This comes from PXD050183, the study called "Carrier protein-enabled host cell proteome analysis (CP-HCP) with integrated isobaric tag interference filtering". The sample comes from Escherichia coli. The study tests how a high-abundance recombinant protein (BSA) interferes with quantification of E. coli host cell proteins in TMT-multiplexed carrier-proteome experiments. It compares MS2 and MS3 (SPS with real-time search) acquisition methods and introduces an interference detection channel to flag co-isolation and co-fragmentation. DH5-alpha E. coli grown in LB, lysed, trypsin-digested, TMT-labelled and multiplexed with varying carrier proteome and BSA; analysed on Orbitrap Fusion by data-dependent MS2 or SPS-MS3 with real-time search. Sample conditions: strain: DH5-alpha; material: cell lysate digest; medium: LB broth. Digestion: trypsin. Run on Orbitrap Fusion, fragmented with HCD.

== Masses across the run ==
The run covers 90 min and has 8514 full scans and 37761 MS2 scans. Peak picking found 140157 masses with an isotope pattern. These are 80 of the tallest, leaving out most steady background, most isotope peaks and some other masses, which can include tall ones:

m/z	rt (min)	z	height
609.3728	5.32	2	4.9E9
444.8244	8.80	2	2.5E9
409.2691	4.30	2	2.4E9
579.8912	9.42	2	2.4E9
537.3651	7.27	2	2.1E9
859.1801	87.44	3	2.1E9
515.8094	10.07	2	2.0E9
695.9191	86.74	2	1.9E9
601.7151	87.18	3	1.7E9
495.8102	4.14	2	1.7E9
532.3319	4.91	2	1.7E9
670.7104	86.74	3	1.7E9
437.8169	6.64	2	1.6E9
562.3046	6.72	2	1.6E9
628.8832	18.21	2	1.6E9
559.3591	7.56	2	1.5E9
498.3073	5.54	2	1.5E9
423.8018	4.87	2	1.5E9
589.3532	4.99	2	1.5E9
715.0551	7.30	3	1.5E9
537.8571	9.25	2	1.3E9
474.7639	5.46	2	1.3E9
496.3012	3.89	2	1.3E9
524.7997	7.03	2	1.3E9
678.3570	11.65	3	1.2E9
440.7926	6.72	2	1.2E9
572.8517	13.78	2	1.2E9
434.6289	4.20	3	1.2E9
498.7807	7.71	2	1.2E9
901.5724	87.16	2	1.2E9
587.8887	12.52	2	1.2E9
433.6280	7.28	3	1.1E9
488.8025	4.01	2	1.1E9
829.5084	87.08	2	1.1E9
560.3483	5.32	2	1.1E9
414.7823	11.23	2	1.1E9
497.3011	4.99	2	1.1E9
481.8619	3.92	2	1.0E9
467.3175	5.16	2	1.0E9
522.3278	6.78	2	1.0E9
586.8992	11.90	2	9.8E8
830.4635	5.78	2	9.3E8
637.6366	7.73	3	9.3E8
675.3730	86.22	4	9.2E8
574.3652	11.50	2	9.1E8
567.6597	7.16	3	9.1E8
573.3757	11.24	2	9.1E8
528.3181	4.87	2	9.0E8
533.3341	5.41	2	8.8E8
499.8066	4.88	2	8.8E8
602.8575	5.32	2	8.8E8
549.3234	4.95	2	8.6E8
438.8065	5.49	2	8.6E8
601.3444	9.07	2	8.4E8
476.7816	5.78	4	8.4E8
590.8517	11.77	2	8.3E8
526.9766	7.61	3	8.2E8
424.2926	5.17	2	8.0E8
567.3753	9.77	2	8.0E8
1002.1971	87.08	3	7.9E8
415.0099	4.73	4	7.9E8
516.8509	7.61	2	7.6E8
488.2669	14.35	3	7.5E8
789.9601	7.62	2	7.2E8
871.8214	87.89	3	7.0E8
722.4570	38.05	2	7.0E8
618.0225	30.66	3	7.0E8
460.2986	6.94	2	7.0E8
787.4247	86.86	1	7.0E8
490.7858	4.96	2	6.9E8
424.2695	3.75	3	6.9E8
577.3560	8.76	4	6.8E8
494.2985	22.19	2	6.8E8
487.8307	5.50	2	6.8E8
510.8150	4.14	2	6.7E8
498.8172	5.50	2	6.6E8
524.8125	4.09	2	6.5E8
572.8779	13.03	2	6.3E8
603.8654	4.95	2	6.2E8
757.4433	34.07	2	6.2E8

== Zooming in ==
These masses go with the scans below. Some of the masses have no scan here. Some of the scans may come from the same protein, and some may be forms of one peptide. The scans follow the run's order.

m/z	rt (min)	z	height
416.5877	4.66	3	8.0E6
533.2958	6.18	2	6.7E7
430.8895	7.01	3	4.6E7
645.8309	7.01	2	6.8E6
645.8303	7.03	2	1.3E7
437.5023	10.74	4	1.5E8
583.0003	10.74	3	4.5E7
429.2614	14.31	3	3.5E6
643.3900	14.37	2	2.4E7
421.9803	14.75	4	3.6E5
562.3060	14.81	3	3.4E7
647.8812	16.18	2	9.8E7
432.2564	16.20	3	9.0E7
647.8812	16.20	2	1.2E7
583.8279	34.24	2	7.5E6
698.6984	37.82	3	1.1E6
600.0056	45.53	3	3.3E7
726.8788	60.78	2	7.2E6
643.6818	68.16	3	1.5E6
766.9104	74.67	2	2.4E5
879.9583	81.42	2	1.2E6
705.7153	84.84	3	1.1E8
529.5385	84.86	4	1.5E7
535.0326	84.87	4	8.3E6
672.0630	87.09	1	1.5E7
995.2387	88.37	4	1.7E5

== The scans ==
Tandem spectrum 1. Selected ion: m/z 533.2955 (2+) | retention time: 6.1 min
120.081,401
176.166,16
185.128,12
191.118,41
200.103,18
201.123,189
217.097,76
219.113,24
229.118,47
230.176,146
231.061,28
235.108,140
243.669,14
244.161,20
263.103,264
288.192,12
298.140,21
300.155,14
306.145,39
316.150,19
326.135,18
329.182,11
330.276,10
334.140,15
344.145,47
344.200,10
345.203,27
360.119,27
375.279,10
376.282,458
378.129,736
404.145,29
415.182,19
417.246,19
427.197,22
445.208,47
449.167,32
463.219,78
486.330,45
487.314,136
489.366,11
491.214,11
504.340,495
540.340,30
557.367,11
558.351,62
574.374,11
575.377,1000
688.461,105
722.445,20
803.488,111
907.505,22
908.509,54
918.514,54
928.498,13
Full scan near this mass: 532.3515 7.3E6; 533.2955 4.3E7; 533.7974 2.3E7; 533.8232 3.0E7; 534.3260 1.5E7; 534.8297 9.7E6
Leading candidate: FDDIAQK(tmt), confident, 99%
Protein: D-tagatose-1,6-bisphosphate aldolase subunit GatY (gatY, P0C8J6)
Fragment assignments: 376.282: y_1, 504.340: y_2, 575.377: y_3, 688.461: y_4, 803.488: y_5, 918.514: y_6, 263.103: b_2, 378.129: b_3, 491.214: b_4, 486.330: y_2-H2O, 487.314: y_2-NH3, 557.367: y_3-H2O, 558.351: y_3-NH3, 360.119: b_3-H2O, 235.108: a_2, 463.219: a_4, 185.128: internal-IA, 200.103: internal-AQ, 201.123: internal-DI-CO, 229.118: internal-DI, 231.061: internal-DD, 300.155: internal-DIA, 344.145: internal-DDI, 415.182: internal-DDIA, 120.081: immonium F

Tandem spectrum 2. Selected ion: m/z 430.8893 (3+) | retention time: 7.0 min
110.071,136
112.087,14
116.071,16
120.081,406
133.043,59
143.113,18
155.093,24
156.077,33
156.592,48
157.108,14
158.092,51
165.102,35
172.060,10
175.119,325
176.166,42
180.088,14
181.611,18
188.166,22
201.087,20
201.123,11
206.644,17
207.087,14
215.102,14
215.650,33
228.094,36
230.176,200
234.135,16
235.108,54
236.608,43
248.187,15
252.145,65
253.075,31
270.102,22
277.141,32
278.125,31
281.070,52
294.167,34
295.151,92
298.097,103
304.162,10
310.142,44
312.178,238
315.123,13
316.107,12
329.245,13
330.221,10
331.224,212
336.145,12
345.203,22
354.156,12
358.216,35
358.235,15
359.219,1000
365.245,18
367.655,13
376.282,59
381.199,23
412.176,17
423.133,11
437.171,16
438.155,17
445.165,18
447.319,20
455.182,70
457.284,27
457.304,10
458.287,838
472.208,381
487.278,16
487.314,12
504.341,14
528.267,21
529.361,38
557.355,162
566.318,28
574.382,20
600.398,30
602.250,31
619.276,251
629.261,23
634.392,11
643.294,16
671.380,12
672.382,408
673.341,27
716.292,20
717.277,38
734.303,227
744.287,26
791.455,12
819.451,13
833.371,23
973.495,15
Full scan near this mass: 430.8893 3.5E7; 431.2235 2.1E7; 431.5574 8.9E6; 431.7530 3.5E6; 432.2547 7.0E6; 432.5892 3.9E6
Leading candidate: (tmt)-EVVDFC(cam)HR, confident, 99%
Protein: D-tagatose-1,6-bisphosphate aldolase subunit GatY (gatY, P0C8J6)
Fragment assignments: 175.119: y_1, 312.178: y_2, 156.592: y_2++, 472.208: y_3, 236.608: y_3++, 619.276: y_4, 310.142: y_4++, 734.303: y_5, 367.655: y_5++, 833.371: y_6, 672.382: b_4, 819.451: b_5, 157.108: y_1-H2O, 158.092: y_1-NH3, 294.167: y_2-H2O, 295.151: y_2-NH3, 455.182: y_3-NH3, 228.094: y_3-NH3++, 602.250: y_4-NH3, 716.292: y_5-H2O, 717.277: y_5-NH3, 791.455: a_5, 215.102: internal-VD, 270.102: internal-C(cam)H-CO, 298.097: internal-C(cam)H, 423.133: internal-DFC(cam), 445.165: internal-FC(cam)H, 110.071: immonium H, 112.087: immonium R-NH3, 120.081: immonium F, 133.043: immonium C(cam)

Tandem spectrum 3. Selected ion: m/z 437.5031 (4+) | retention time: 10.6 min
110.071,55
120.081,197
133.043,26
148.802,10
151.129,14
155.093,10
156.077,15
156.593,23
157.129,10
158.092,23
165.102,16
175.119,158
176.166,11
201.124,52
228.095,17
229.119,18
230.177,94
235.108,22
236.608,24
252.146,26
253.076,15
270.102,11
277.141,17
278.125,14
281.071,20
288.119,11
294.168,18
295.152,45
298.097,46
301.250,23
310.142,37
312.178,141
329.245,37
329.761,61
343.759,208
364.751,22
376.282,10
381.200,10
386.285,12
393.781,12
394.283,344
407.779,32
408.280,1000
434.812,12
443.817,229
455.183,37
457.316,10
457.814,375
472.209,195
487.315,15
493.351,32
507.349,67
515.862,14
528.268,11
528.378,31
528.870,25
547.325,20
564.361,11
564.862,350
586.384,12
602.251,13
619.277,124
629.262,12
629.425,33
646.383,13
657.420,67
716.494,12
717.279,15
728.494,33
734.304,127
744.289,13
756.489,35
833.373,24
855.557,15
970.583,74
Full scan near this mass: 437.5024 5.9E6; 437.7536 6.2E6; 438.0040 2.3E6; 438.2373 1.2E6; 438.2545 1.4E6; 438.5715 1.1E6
Against scan 2, this peptide measures about 456.34 Da heavier. Recurring here: that scan's y_2, y_2++, y_3, y_3++, y_4, y_4++, y_5 and y_6.
Leading candidate: (tmt)-VK(tmt)EVVDFC(cam)HR, confident, 99%
Protein: D-tagatose-1,6-bisphosphate aldolase subunit GatY (gatY, P0C8J6)
Fragment assignments: 175.119: y_1, 312.178: y_2, 156.593: y_2++, 472.209: y_3, 236.608: y_3++, 619.277: y_4, 310.142: y_4++, 734.304: y_5, 833.373: y_6, 158.092: y_1-NH3, 294.168: y_2-H2O, 295.152: y_2-NH3, 455.183: y_3-NH3, 228.095: y_3-NH3++, 602.251: y_4-NH3, 717.279: y_5-NH3, 201.124: internal-EV-CO, 229.119: internal-EV, 270.102: internal-C(cam)H-CO, 298.097: internal-C(cam)H, 110.071: immonium H, 120.081: immonium F, 133.043: immonium C(cam)

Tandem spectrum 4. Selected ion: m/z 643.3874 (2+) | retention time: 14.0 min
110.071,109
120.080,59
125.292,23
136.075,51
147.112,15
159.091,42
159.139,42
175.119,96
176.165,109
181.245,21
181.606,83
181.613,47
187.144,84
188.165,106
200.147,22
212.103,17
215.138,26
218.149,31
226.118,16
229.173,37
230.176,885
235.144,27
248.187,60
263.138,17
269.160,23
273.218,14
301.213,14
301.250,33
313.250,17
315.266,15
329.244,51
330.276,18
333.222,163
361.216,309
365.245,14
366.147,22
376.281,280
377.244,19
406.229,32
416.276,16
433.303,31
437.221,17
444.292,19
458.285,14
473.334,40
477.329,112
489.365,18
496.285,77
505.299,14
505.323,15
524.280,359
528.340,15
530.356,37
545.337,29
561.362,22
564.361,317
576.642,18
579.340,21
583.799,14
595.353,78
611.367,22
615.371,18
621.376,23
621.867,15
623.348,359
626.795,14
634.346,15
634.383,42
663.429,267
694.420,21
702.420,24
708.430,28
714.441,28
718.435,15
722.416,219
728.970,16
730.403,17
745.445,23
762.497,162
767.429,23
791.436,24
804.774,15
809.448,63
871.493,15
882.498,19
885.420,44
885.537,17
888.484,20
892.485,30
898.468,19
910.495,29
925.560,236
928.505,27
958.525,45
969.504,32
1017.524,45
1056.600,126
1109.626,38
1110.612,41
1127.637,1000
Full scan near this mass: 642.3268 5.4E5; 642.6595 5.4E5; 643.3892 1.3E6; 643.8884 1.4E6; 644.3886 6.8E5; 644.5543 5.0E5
Leading candidate: (tmt)-MYVVSTK(tmt), confident, 99%
Protein: D-tagatose-1,6-bisphosphate aldolase subunit GatY (gatY, P0C8J6)
Fragment assignments: 376.281: y_1, 477.329: y_2, 564.361: y_3, 663.429: y_4, 762.497: y_5, 925.560: y_6, 361.216: b_1, 524.280: b_2, 623.348: b_3, 722.416: b_4, 809.448: b_5, 910.495: b_6, 791.436: b_5-H2O, 892.485: b_6-H2O, 333.222: a_1, 496.285: a_2, 595.353: a_3, 694.420: a_4, 882.498: a_6, 634.383: precursor-H2O++, 136.075: immonium Y

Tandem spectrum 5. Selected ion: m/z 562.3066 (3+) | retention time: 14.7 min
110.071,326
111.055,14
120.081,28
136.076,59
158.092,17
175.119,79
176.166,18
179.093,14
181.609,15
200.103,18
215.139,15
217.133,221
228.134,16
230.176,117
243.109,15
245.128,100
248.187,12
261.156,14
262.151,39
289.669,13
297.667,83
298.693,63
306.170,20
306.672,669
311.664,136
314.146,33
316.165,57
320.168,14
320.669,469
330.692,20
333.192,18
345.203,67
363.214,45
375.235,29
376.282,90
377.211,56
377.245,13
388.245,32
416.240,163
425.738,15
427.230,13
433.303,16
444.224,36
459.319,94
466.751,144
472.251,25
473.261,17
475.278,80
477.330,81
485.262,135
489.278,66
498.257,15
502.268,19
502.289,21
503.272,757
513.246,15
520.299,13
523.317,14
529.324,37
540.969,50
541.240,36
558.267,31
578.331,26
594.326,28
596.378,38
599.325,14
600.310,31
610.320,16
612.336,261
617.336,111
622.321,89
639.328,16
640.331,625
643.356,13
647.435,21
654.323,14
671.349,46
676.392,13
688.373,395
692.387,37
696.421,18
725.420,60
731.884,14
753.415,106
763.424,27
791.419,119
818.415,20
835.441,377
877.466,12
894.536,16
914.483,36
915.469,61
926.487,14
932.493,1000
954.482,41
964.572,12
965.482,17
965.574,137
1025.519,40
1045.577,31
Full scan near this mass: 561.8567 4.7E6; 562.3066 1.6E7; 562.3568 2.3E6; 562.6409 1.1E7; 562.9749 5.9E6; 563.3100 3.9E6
Leading candidate: (tmt)-DASHLPFAQNISR, confident, 99%
Protein: D-tagatose-1,6-bisphosphate aldolase subunit GatY (gatY, P0C8J6)
Fragment assignments: 175.119: y_1, 262.151: y_2, 375.235: y_3, 489.278: y_4, 617.336: y_5, 688.373: y_6, 835.441: y_7, 932.493: y_8, 466.751: y_8++, 1045.577: y_9, 503.272: b_3, 640.331: b_4, 320.669: b_4++, 753.415: b_5, 377.211: b_5++, 425.738: b_6++, 158.092: y_1-NH3, 245.128: y_2-NH3, 472.251: y_4-NH3, 599.325: y_5-H2O, 600.310: y_5-NH3, 671.349: y_6-NH3, 818.415: y_7-NH3, 914.483: y_8-H2O, 915.469: y_8-NH3, 622.321: b_4-H2O, 311.664: b_4-H2O++, 200.103: internal-AQ, 228.134: internal-NI, 243.109: internal-QN, 314.146: internal-AQN, 316.165: internal-PFA, 427.230: internal-AQNI, 444.224: internal-PFAQ, 558.267: internal-PFAQN, 110.071: immonium H, 120.081: immonium F

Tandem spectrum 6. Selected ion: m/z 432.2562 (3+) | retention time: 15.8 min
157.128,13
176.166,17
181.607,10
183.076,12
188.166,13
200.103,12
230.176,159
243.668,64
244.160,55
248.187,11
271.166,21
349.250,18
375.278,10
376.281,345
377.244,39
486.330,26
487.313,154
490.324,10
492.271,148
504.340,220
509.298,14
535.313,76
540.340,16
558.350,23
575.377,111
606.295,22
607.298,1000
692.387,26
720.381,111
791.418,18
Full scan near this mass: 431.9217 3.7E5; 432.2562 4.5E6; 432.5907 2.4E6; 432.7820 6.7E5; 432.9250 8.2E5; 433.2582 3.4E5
Compared with scan 1, this peptide measures about 229.17 Da heavier. Shared peaks include that scan's y_1, y_2 and y_3. Shifted by that mass: that scan's b_2 to 492.271, b_3 to 607.298, b_4 to 720.381.
Leading candidate: (tmt)-FDDIAQK(tmt), confident, 99%
Protein: D-tagatose-1,6-bisphosphate aldolase subunit GatY (gatY, P0C8J6)
Fragment assignments: 376.281: y_1, 504.340: y_2, 575.377: y_3, 377.244: b_1, 492.271: b_2, 607.298: b_3, 720.381: b_4, 791.418: b_5, 486.330: y_2-H2O, 487.313: y_2-NH3, 244.160: y_2-NH3++, 558.350: y_3-NH3, 349.250: a_1, 692.387: a_4

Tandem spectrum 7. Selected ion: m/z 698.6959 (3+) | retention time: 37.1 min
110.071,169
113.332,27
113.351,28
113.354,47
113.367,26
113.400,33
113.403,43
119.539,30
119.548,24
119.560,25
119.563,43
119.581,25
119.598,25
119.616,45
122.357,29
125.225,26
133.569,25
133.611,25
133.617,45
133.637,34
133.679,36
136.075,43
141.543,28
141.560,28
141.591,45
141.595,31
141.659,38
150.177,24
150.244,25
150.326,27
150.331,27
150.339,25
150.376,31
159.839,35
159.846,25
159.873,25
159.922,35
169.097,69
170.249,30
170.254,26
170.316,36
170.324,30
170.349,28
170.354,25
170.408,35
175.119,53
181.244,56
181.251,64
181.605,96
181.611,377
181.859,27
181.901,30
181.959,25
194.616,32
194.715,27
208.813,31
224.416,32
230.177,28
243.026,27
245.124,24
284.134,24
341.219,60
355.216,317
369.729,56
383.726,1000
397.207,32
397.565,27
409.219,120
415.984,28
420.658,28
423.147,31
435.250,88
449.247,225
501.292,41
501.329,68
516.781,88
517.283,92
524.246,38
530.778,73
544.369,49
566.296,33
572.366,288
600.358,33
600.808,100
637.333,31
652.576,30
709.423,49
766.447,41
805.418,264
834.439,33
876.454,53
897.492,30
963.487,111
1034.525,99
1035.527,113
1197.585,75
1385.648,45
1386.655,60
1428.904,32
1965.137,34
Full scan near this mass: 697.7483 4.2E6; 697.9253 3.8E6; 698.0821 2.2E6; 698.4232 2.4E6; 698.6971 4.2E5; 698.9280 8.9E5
Leading candidate: (tmt)-IGTAHGMYASAPALDFSR, confident, 99%
Protein: D-tagatose-1,6-bisphosphate aldolase subunit GatY (gatY, P0C8J6)
Fragment assignments: 175.119: y_1, 409.219: y_3, 524.246: y_4, 637.333: y_5, 805.418: y_7, 876.454: y_8, 963.487: y_9, 1034.525: y_10, 1197.585: y_11, 1385.648: y_13, 501.329: b_3, 572.366: b_4, 709.423: b_5, 355.216: b_5++, 766.447: b_6, 383.726: b_6++, 897.492: b_7, 449.247: b_7++, 530.778: b_8++, 566.296: b_9++, 245.124: y_2-NH3, 600.808: b_10-H2O++, 834.439: b_15-H2O++, 544.369: a_4, 169.097: internal-AP, 397.207: internal-PALD, 110.071: immonium H, 136.075: immonium Y, 1035.527: y_10 M+1, 1386.655: y_13 M+1

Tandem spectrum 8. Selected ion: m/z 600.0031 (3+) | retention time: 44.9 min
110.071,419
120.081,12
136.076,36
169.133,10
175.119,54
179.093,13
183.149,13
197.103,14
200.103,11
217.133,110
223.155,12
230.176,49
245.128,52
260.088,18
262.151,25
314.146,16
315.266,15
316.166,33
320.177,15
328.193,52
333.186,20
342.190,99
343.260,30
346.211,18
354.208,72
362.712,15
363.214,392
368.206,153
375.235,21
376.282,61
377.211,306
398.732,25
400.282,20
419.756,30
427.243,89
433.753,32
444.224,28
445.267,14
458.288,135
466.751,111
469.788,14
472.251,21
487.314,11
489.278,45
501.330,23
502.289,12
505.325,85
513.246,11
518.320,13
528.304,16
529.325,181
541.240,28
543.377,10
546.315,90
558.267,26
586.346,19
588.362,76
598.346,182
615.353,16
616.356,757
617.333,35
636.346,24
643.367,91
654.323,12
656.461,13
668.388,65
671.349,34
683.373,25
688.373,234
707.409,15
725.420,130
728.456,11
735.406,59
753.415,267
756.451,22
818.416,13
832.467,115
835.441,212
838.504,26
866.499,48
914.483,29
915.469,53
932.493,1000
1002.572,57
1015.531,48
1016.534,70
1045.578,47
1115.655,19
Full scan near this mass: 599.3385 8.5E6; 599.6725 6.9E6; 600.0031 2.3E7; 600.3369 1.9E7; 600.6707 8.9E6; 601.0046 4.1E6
Compared with scan 5, the neutral mass is about 113.09 Da heavier. Recurring here: scan 5's y_3, y_4, y_5, y_6, y_7, y_8, y_8++ and y_9. Shifted by that mass, divided by the ion's charge: that scan's b_3 to 616.356 (b_4 here), b_4 to 753.415 (b_5 here), b_4++ to 377.211 (b_5++ here), b_5 to 866.499 (b_6 here), b_5++ to 433.753 (b_6++ here).
Leading candidate: (tmt)-IDASHLPFAQNISR, confident, 99%
Protein: D-tagatose-1,6-bisphosphate aldolase subunit GatY (gatY, P0C8J6)
Fragment assignments: 175.119: y_1, 262.151: y_2, 375.235: y_3, 489.278: y_4, 617.333: y_5, 688.373: y_6, 835.441: y_7, 932.493: y_8, 466.751: y_8++, 1045.578: y_9, 343.260: b_1, 458.288: b_2, 529.325: b_3, 616.356: b_4, 753.415: b_5, 377.211: b_5++, 866.499: b_6, 433.753: b_6++, 245.128: y_2-NH3, 472.251: y_4-NH3, 671.349: y_6-NH3, 818.416: y_7-NH3, 914.483: y_8-H2O, 915.469: y_8-NH3, 598.346: b_4-H2O, 735.406: b_5-H2O, 368.206: b_5-H2O++, 501.330: a_3, 838.504: a_6, 200.103: internal-AQ, 314.146: internal-AQN, 316.166: internal-PFA, 444.224: internal-PFAQ, 558.267: internal-PFAQN, 110.071: immonium H, 120.081: immonium F

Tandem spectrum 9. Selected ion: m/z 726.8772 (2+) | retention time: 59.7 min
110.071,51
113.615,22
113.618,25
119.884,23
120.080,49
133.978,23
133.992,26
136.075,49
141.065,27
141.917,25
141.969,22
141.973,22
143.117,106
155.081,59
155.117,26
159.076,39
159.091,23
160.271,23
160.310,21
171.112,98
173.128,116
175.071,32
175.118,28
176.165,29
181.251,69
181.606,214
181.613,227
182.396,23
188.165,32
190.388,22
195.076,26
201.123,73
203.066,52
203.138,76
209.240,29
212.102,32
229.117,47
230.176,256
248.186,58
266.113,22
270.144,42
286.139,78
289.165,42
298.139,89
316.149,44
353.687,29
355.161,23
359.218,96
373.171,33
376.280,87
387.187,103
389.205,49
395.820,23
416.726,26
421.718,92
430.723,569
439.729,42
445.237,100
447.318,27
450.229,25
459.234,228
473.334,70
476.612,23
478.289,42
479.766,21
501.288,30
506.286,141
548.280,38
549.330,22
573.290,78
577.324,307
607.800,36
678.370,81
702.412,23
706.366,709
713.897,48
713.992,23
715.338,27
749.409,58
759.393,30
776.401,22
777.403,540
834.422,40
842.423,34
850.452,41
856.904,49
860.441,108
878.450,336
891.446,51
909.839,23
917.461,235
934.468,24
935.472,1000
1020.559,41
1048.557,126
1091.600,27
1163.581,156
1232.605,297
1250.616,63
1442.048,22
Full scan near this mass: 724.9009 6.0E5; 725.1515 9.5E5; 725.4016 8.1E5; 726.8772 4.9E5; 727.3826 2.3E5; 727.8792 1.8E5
Leading candidate: (tmt)-EFAEATGIDSLA, confident, 99%
Protein: D-tagatose-1,6-bisphosphate aldolase subunit GatY (gatY, P0C8J6)
Fragment assignments: 203.138: y_2, 359.218: b_1, 506.286: b_2, 577.324: b_3, 706.366: b_4, 777.403: b_5, 878.450: b_6, 935.472: b_7, 1048.557: b_8, 1163.581: b_9, 1250.616: b_10, 387.187: y_4-H2O, 759.393: b_5-H2O, 860.441: b_6-H2O, 917.461: b_7-H2O, 1232.605: b_10-H2O, 478.289: a_2, 549.330: a_3, 678.370: a_4, 749.409: a_5, 850.452: a_6, 1020.559: a_8, 141.065: internal-TG-H2O, 143.117: internal-GI-CO, 159.076: internal-TG, 171.112: internal-GI, 173.128: internal-SL-CO, 175.071: internal-DS-CO, 201.123: internal-SL, 203.066: internal-DS, 229.117: internal-ID, 286.139: internal-GID, 298.139: internal-IDS-H2O, 316.149: internal-IDS, 373.171: internal-AEAT, 120.080: immonium F

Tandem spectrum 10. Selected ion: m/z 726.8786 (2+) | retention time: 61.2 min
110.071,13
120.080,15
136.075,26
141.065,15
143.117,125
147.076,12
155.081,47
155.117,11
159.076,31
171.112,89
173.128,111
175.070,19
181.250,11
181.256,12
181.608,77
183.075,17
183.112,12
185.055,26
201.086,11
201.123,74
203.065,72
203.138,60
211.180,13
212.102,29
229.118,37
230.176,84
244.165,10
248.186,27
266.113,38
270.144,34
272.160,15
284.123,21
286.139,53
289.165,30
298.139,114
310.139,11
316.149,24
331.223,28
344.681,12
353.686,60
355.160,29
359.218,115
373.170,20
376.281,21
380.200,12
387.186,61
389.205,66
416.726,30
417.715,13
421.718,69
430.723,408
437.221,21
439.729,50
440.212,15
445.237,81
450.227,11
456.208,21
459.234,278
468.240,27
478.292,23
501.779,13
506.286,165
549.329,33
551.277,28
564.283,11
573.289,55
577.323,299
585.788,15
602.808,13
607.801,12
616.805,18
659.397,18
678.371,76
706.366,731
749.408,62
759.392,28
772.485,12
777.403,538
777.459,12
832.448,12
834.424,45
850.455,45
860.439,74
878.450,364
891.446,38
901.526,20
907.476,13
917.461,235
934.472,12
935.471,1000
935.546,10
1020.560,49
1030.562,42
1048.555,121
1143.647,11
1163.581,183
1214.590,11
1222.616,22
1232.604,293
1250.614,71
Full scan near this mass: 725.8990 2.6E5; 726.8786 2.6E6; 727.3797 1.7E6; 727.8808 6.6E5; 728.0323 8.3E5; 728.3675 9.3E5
Same precursor as scan 9, but 2 min later. Recurring here: that scan's b_4, b_5, b_6, b_7, b_8, b_9, b_10 and y_2.
Leading candidate: (tmt)-EFAEATGIDSLA, confident, 99%
Protein: D-tagatose-1,6-bisphosphate aldolase subunit GatY (gatY, P0C8J6)
Fragment assignments: 203.138: y_2, 359.218: b_1, 506.286: b_2, 577.323: b_3, 706.366: b_4, 777.403: b_5, 878.450: b_6, 935.471: b_7, 1048.555: b_8, 1163.581: b_9, 1250.614: b_10, 272.160: y_3-H2O, 387.186: y_4-H2O, 759.392: b_5-H2O, 860.439: b_6-H2O, 917.461: b_7-H2O, 1232.604: b_10-H2O, 331.223: a_1, 478.292: a_2, 549.329: a_3, 678.371: a_4, 749.408: a_5, 850.455: a_6, 907.476: a_7, 1020.560: a_8, 1222.616: a_10, 141.065: internal-TG-H2O, 143.117: internal-GI-CO, 159.076: internal-TG, 171.112: internal-GI, 173.128: internal-SL-CO, 175.070: internal-DS-CO, 183.075: internal-AE-H2O, 183.112: internal-SL-H2O, 185.055: internal-DS-H2O, 201.086: internal-AE, 201.123: internal-SL, 203.065: internal-DS, 229.118: internal-ID, 286.139: internal-GID, 298.139: internal-IDS-H2O, 316.149: internal-IDS, 120.080: immonium F

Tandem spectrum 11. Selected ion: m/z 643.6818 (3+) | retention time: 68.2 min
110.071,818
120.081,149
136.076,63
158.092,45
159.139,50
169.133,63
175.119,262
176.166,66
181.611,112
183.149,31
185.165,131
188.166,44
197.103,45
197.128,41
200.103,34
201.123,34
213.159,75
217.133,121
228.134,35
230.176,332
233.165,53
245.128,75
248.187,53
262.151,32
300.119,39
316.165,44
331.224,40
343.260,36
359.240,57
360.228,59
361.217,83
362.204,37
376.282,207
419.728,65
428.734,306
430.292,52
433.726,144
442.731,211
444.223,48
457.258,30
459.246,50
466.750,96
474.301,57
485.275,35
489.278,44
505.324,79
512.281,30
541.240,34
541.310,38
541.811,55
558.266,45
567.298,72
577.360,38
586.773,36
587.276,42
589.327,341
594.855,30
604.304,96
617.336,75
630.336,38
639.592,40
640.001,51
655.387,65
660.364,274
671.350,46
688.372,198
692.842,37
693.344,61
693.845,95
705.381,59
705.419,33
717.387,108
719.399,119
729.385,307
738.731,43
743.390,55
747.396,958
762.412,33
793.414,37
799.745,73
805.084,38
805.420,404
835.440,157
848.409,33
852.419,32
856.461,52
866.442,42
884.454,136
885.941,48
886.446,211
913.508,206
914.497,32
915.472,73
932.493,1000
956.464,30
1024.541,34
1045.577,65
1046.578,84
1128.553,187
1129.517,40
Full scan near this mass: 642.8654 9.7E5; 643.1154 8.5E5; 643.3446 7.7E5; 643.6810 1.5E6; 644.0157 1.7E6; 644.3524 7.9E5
Against scan 8, the neutral mass is about 131.04 Da heavier. Recurring here: that scan's y_2, y_4, y_5, y_6, y_7, y_8, y_8++ and y_9. Moved by the same mass, divided by the ion's charge: that scan's b_2 to 589.327 (b_3 here), b_3 to 660.364 (b_4 here), b_4 to 747.396 (b_5 here), b_5 to 884.454 (b_6 here), b_5++ to 442.731 (b_6++ here).
Leading candidate: (tmt)-MIDASHLPFAQNISR, confident, 99%
Protein: D-tagatose-1,6-bisphosphate aldolase subunit GatY (gatY, P0C8J6)
Fragment assignments: 175.119: y_1, 262.151: y_2, 489.278: y_4, 617.336: y_5, 688.372: y_6, 835.440: y_7, 932.493: y_8, 466.750: y_8++, 1045.577: y_9, 589.327: b_3, 660.364: b_4, 747.396: b_5, 884.454: b_6, 442.731: b_6++, 158.092: y_1-NH3, 671.350: y_6-NH3, 915.472: y_8-NH3, 729.385: b_5-H2O, 866.442: b_6-H2O, 433.726: b_6-H2O++, 719.399: a_5, 200.103: internal-AQ, 201.123: internal-IS, 217.133: internal-PF-CO, 228.134: internal-NI, 245.128: internal-PF, 316.165: internal-PFA, 444.223: internal-PFAQ, 558.266: internal-PFAQN, 110.071: immonium H, 120.081: immonium F, 1046.578: y_9 M+1

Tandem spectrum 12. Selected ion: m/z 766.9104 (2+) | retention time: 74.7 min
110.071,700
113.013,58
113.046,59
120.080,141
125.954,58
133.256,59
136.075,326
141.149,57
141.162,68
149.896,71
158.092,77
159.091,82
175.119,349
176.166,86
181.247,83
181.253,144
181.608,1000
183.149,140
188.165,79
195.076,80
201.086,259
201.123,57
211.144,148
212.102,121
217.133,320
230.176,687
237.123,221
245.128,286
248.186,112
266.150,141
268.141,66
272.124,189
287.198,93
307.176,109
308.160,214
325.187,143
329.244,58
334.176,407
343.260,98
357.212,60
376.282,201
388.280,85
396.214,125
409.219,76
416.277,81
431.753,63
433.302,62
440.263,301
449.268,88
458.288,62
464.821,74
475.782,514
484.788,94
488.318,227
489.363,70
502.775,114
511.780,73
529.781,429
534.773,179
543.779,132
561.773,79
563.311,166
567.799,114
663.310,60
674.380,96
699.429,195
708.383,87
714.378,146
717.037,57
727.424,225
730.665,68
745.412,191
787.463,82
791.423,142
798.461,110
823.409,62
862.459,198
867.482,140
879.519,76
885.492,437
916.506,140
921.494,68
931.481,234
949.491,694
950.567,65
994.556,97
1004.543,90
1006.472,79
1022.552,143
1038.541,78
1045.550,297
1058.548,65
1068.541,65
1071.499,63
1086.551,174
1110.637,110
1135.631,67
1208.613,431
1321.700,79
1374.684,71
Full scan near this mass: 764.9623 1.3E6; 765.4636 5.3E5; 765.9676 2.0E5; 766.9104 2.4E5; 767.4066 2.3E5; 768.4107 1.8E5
Leading candidate: (tmt)-SVM(ox)IDASHLPFA, confident, 99%
Protein: D-tagatose-1,6-bisphosphate aldolase subunit GatY (gatY, P0C8J6)
Fragment assignments: 237.123: y_2, 334.176: y_3, 416.277: b_2, 563.311: b_3, 791.423: b_5, 862.459: b_6, 949.491: b_7, 1086.551: b_8, 543.779: b_8++, 727.424: b_5-CH4SO, 798.461: b_6-CH4SO, 885.492: b_7-CH4SO, 931.481: b_7-H2O, 1022.552: b_8-CH4SO, 1068.541: b_8-H2O, 534.773: b_8-H2O++, 1135.631: b_9-CH4SO, 388.280: a_2, 921.494: a_7, 409.219: internal-ASHL, 110.071: immonium H, 120.080: immonium F

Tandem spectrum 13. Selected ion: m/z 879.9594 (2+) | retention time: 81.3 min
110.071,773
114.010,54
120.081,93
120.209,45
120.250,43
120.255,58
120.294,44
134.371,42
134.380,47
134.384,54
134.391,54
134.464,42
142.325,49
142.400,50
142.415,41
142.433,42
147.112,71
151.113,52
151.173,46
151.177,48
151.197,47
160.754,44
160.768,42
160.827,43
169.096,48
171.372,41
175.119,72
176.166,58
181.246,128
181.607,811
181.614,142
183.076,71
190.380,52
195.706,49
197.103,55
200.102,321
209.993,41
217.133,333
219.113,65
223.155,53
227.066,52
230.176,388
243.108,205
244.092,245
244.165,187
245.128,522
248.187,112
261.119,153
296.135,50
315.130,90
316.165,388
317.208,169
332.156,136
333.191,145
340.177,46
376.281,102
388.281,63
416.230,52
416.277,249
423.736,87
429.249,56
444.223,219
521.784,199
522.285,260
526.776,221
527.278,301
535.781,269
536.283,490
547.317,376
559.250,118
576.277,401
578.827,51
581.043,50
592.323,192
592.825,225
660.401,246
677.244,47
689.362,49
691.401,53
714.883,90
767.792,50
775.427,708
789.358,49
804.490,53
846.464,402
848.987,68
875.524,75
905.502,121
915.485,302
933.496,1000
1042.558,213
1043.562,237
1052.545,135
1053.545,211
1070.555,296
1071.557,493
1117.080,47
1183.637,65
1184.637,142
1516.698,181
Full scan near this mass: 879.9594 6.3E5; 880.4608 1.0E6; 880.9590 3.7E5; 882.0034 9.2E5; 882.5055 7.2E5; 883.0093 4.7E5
Leading candidate: (tmt)-SVMIDASHLPFAQN, confident, 99%
Protein: D-tagatose-1,6-bisphosphate aldolase subunit GatY (gatY, P0C8J6)
Fragment assignments: 261.119: y_2, 332.156: y_3, 576.277: y_5, 689.362: y_6, 317.208: b_1, 416.277: b_2, 547.317: b_3, 660.401: b_4, 775.427: b_5, 846.464: b_6, 933.496: b_7, 1070.555: b_8, 535.781: b_8++, 1183.637: b_9, 592.323: b_9++, 243.108: y_2-H2O, 244.092: y_2-NH3, 315.130: y_3-NH3, 559.250: y_5-NH3, 915.485: b_7-H2O, 1052.545: b_8-H2O, 526.776: b_8-H2O++, 388.281: a_2, 905.502: a_7, 1042.558: a_8, 200.102: internal-AQ, 217.133: internal-PF-CO, 219.113: internal-FA, 245.128: internal-PF, 296.135: internal-ASH, 316.165: internal-PFA, 429.249: internal-LPFA, 444.223: internal-PFAQ, 110.071: immonium H, 120.081: immonium F, 592.825: b_9++ M+1, 1043.562: a_8 M+1

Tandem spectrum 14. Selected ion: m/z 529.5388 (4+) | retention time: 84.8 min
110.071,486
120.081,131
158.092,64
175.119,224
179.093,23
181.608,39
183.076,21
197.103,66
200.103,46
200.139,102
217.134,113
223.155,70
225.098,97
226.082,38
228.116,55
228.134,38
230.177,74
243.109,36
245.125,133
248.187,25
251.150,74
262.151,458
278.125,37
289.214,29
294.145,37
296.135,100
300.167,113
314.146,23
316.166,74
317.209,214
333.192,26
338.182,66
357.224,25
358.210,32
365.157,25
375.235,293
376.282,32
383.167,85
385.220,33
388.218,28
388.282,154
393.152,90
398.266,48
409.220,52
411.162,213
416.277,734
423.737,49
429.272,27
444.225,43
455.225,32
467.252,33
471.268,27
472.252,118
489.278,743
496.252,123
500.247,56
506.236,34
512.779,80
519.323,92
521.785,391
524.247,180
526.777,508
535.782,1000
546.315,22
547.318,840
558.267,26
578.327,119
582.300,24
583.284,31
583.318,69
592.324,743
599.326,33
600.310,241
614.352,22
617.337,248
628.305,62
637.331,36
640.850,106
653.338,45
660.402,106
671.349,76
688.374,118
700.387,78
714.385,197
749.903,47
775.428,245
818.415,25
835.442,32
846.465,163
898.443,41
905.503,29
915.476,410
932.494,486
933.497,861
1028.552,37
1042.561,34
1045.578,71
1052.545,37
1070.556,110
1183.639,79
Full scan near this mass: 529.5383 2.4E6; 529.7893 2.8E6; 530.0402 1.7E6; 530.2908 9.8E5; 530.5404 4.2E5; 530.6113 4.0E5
Against scan 11, the neutral mass is about 186.10 Da heavier. Recurring here: scan 11's y_1, y_2, y_4, y_5, y_6, y_7, y_8 and y_9. Moved by the same mass, divided by the ion's charge: that scan's b_3 to 775.428 (b_5 here), b_4 to 846.465 (b_6 here), b_5 to 933.497 (b_7 here), b_6 to 1070.556 (b_8 here), b_6++ to 535.782 (b_8++ here).
Leading candidate: (tmt)-SVMIDASHLPFAQNISR, confident, 99%
Protein: D-tagatose-1,6-bisphosphate aldolase subunit GatY (gatY, P0C8J6)
Fragment assignments: 175.119: y_1, 262.151: y_2, 375.235: y_3, 489.278: y_4, 617.337: y_5, 688.374: y_6, 835.442: y_7, 932.494: y_8, 1045.578: y_9, 600.310: y_16+++, 416.277: b_2, 547.318: b_3, 660.402: b_4, 775.428: b_5, 846.465: b_6, 933.497: b_7, 1070.556: b_8, 535.782: b_8++, 1183.639: b_9, 592.324: b_9++, 640.850: b_10++, 714.385: b_11++, 749.903: b_12++, 158.092: y_1-NH3, 245.125: y_2-NH3, 357.224: y_3-H2O, 358.210: y_3-NH3, 471.268: y_4-H2O, 472.252: y_4-NH3, 599.326: y_5-H2O, 300.167: y_5-H2O++, 671.349: y_6-NH3, 818.415: y_7-NH3, 409.220: y_7-H2O++, 1028.552: y_9-NH3, 398.266: b_2-H2O, 915.476: b_7-H2O, 1052.545: b_8-H2O, 526.777: b_8-H2O++, 583.318: b_9-H2O++, 388.282: a_2, 519.323: a_3, 905.503: a_7, 1042.561: a_8, 197.103: internal-SH-CO, 200.103: internal-AQ, 200.139: internal-NI-CO, 223.155: internal-HL-CO, 225.098: internal-SH, 228.134: internal-NI, 243.109: internal-QN, 251.150: internal-HL, 278.125: internal-ASH-H2O, 296.135: internal-ASH, 314.146: internal-AQN, 316.166: internal-PFA, 338.182: internal-SHL, 411.162: internal-DASH, 444.225: internal-PFAQ, 558.267: internal-PFAQN, 110.071: immonium H, 120.081: immonium F

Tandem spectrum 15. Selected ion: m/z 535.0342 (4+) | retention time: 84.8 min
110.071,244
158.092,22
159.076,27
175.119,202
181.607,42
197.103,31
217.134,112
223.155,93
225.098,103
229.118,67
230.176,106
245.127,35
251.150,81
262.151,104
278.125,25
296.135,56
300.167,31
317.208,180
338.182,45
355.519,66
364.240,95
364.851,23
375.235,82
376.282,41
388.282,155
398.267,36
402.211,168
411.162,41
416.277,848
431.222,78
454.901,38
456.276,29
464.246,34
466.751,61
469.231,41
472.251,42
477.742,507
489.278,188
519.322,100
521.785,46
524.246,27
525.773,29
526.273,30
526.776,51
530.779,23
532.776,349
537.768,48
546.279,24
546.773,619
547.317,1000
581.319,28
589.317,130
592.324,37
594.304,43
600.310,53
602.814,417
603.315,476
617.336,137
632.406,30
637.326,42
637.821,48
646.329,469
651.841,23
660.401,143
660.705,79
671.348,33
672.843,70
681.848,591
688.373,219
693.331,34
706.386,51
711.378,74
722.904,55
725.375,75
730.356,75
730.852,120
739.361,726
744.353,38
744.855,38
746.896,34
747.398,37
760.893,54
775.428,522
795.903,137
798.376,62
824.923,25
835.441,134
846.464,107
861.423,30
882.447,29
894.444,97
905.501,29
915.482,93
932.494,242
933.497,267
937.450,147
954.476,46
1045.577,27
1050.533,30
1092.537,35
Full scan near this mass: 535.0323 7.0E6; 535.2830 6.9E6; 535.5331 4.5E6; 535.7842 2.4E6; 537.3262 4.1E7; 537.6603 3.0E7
Leading candidate: no peptide assigned

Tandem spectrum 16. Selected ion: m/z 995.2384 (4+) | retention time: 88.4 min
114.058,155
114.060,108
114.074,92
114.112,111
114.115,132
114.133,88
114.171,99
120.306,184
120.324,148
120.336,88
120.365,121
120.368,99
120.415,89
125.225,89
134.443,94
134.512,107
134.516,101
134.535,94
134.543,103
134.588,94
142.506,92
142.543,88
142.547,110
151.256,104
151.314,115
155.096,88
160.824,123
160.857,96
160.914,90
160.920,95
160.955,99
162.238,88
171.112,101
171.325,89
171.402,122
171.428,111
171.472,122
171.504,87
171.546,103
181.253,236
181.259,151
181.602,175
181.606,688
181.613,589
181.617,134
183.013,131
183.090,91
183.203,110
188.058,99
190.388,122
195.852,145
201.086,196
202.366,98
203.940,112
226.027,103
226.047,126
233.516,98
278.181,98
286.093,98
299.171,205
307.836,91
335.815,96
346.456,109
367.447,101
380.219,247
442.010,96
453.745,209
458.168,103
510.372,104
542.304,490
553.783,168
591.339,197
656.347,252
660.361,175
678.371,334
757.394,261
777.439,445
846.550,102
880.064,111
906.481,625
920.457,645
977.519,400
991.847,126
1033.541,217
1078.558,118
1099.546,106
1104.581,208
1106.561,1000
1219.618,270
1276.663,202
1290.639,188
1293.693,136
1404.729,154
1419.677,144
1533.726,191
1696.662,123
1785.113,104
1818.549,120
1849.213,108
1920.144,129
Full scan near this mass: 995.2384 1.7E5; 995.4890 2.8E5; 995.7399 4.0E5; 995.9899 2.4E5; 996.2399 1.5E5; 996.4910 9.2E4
Leading candidate: (tmt)-FDVSVEAELGQLGGQEDDVQVNEADALYTNPAQAR, confident, 99%
Protein: D-tagatose-1,6-bisphosphate aldolase subunit GatY (gatY, P0C8J6)
Fragment assignments: 542.304: y_5, 656.347: y_6, 757.394: y_7, 920.457: y_8, 1033.541: y_9, 1104.581: y_10, 1290.639: y_12, 1419.677: y_13, 1533.726: y_14, 591.339: b_3, 678.371: b_4, 777.439: b_5, 906.481: b_6, 977.519: b_7, 1106.561: b_8, 1219.618: b_9, 1276.663: b_10, 1404.729: b_11, 660.361: b_4-H2O, 1078.558: a_8, 299.171: internal-LGQ

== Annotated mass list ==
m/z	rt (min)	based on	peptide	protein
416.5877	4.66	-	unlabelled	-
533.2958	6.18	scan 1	FDDIAQK(tmt)	gatY
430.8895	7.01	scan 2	(tmt)-EVVDFC(cam)HR	gatY
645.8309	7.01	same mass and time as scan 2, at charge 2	(tmt)-EVVDFC(cam)HR	gatY
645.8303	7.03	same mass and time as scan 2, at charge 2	(tmt)-EVVDFC(cam)HR	gatY
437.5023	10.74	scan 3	(tmt)-VK(tmt)EVVDFC(cam)HR	gatY
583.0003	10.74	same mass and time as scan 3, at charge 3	(tmt)-VK(tmt)EVVDFC(cam)HR	gatY
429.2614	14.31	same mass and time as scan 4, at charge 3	(tmt)-MYVVSTK(tmt)	gatY
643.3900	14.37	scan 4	(tmt)-MYVVSTK(tmt)	gatY
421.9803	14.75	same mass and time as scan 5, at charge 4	(tmt)-DASHLPFAQNISR	gatY
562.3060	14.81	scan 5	(tmt)-DASHLPFAQNISR	gatY
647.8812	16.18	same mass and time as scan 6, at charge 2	(tmt)-FDDIAQK(tmt)	gatY
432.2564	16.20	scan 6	(tmt)-FDDIAQK(tmt)	gatY
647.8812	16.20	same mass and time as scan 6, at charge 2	(tmt)-FDDIAQK(tmt)	gatY
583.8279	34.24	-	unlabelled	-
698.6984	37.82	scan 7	(tmt)-IGTAHGMYASAPALDFSR	gatY
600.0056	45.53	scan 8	(tmt)-IDASHLPFAQNISR	gatY
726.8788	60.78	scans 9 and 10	(tmt)-EFAEATGIDSLA	gatY
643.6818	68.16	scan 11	(tmt)-MIDASHLPFAQNISR	gatY
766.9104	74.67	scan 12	(tmt)-SVM(ox)IDASHLPFA	gatY
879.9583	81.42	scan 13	(tmt)-SVMIDASHLPFAQN	gatY
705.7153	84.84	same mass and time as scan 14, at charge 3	(tmt)-SVMIDASHLPFAQNISR	gatY
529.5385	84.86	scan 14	(tmt)-SVMIDASHLPFAQNISR	gatY
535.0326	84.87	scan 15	unlabelled	-
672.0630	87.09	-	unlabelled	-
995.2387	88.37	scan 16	(tmt)-FDVSVEAELGQLGGQEDDVQVNEADALYTNPAQAR	gatY

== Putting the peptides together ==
- Scans 1, 2, 3, 4, 5, 6, 7, 8, 9, 10, 11, 12, 13, 14 and 16: 13 peptides of D-tagatose-1,6-bisphosphate aldolase subunit GatY (gatY, P0C8J6). These scans cover residues 1-7, 87-93, 100-173 and 176-193 of its 284 residues.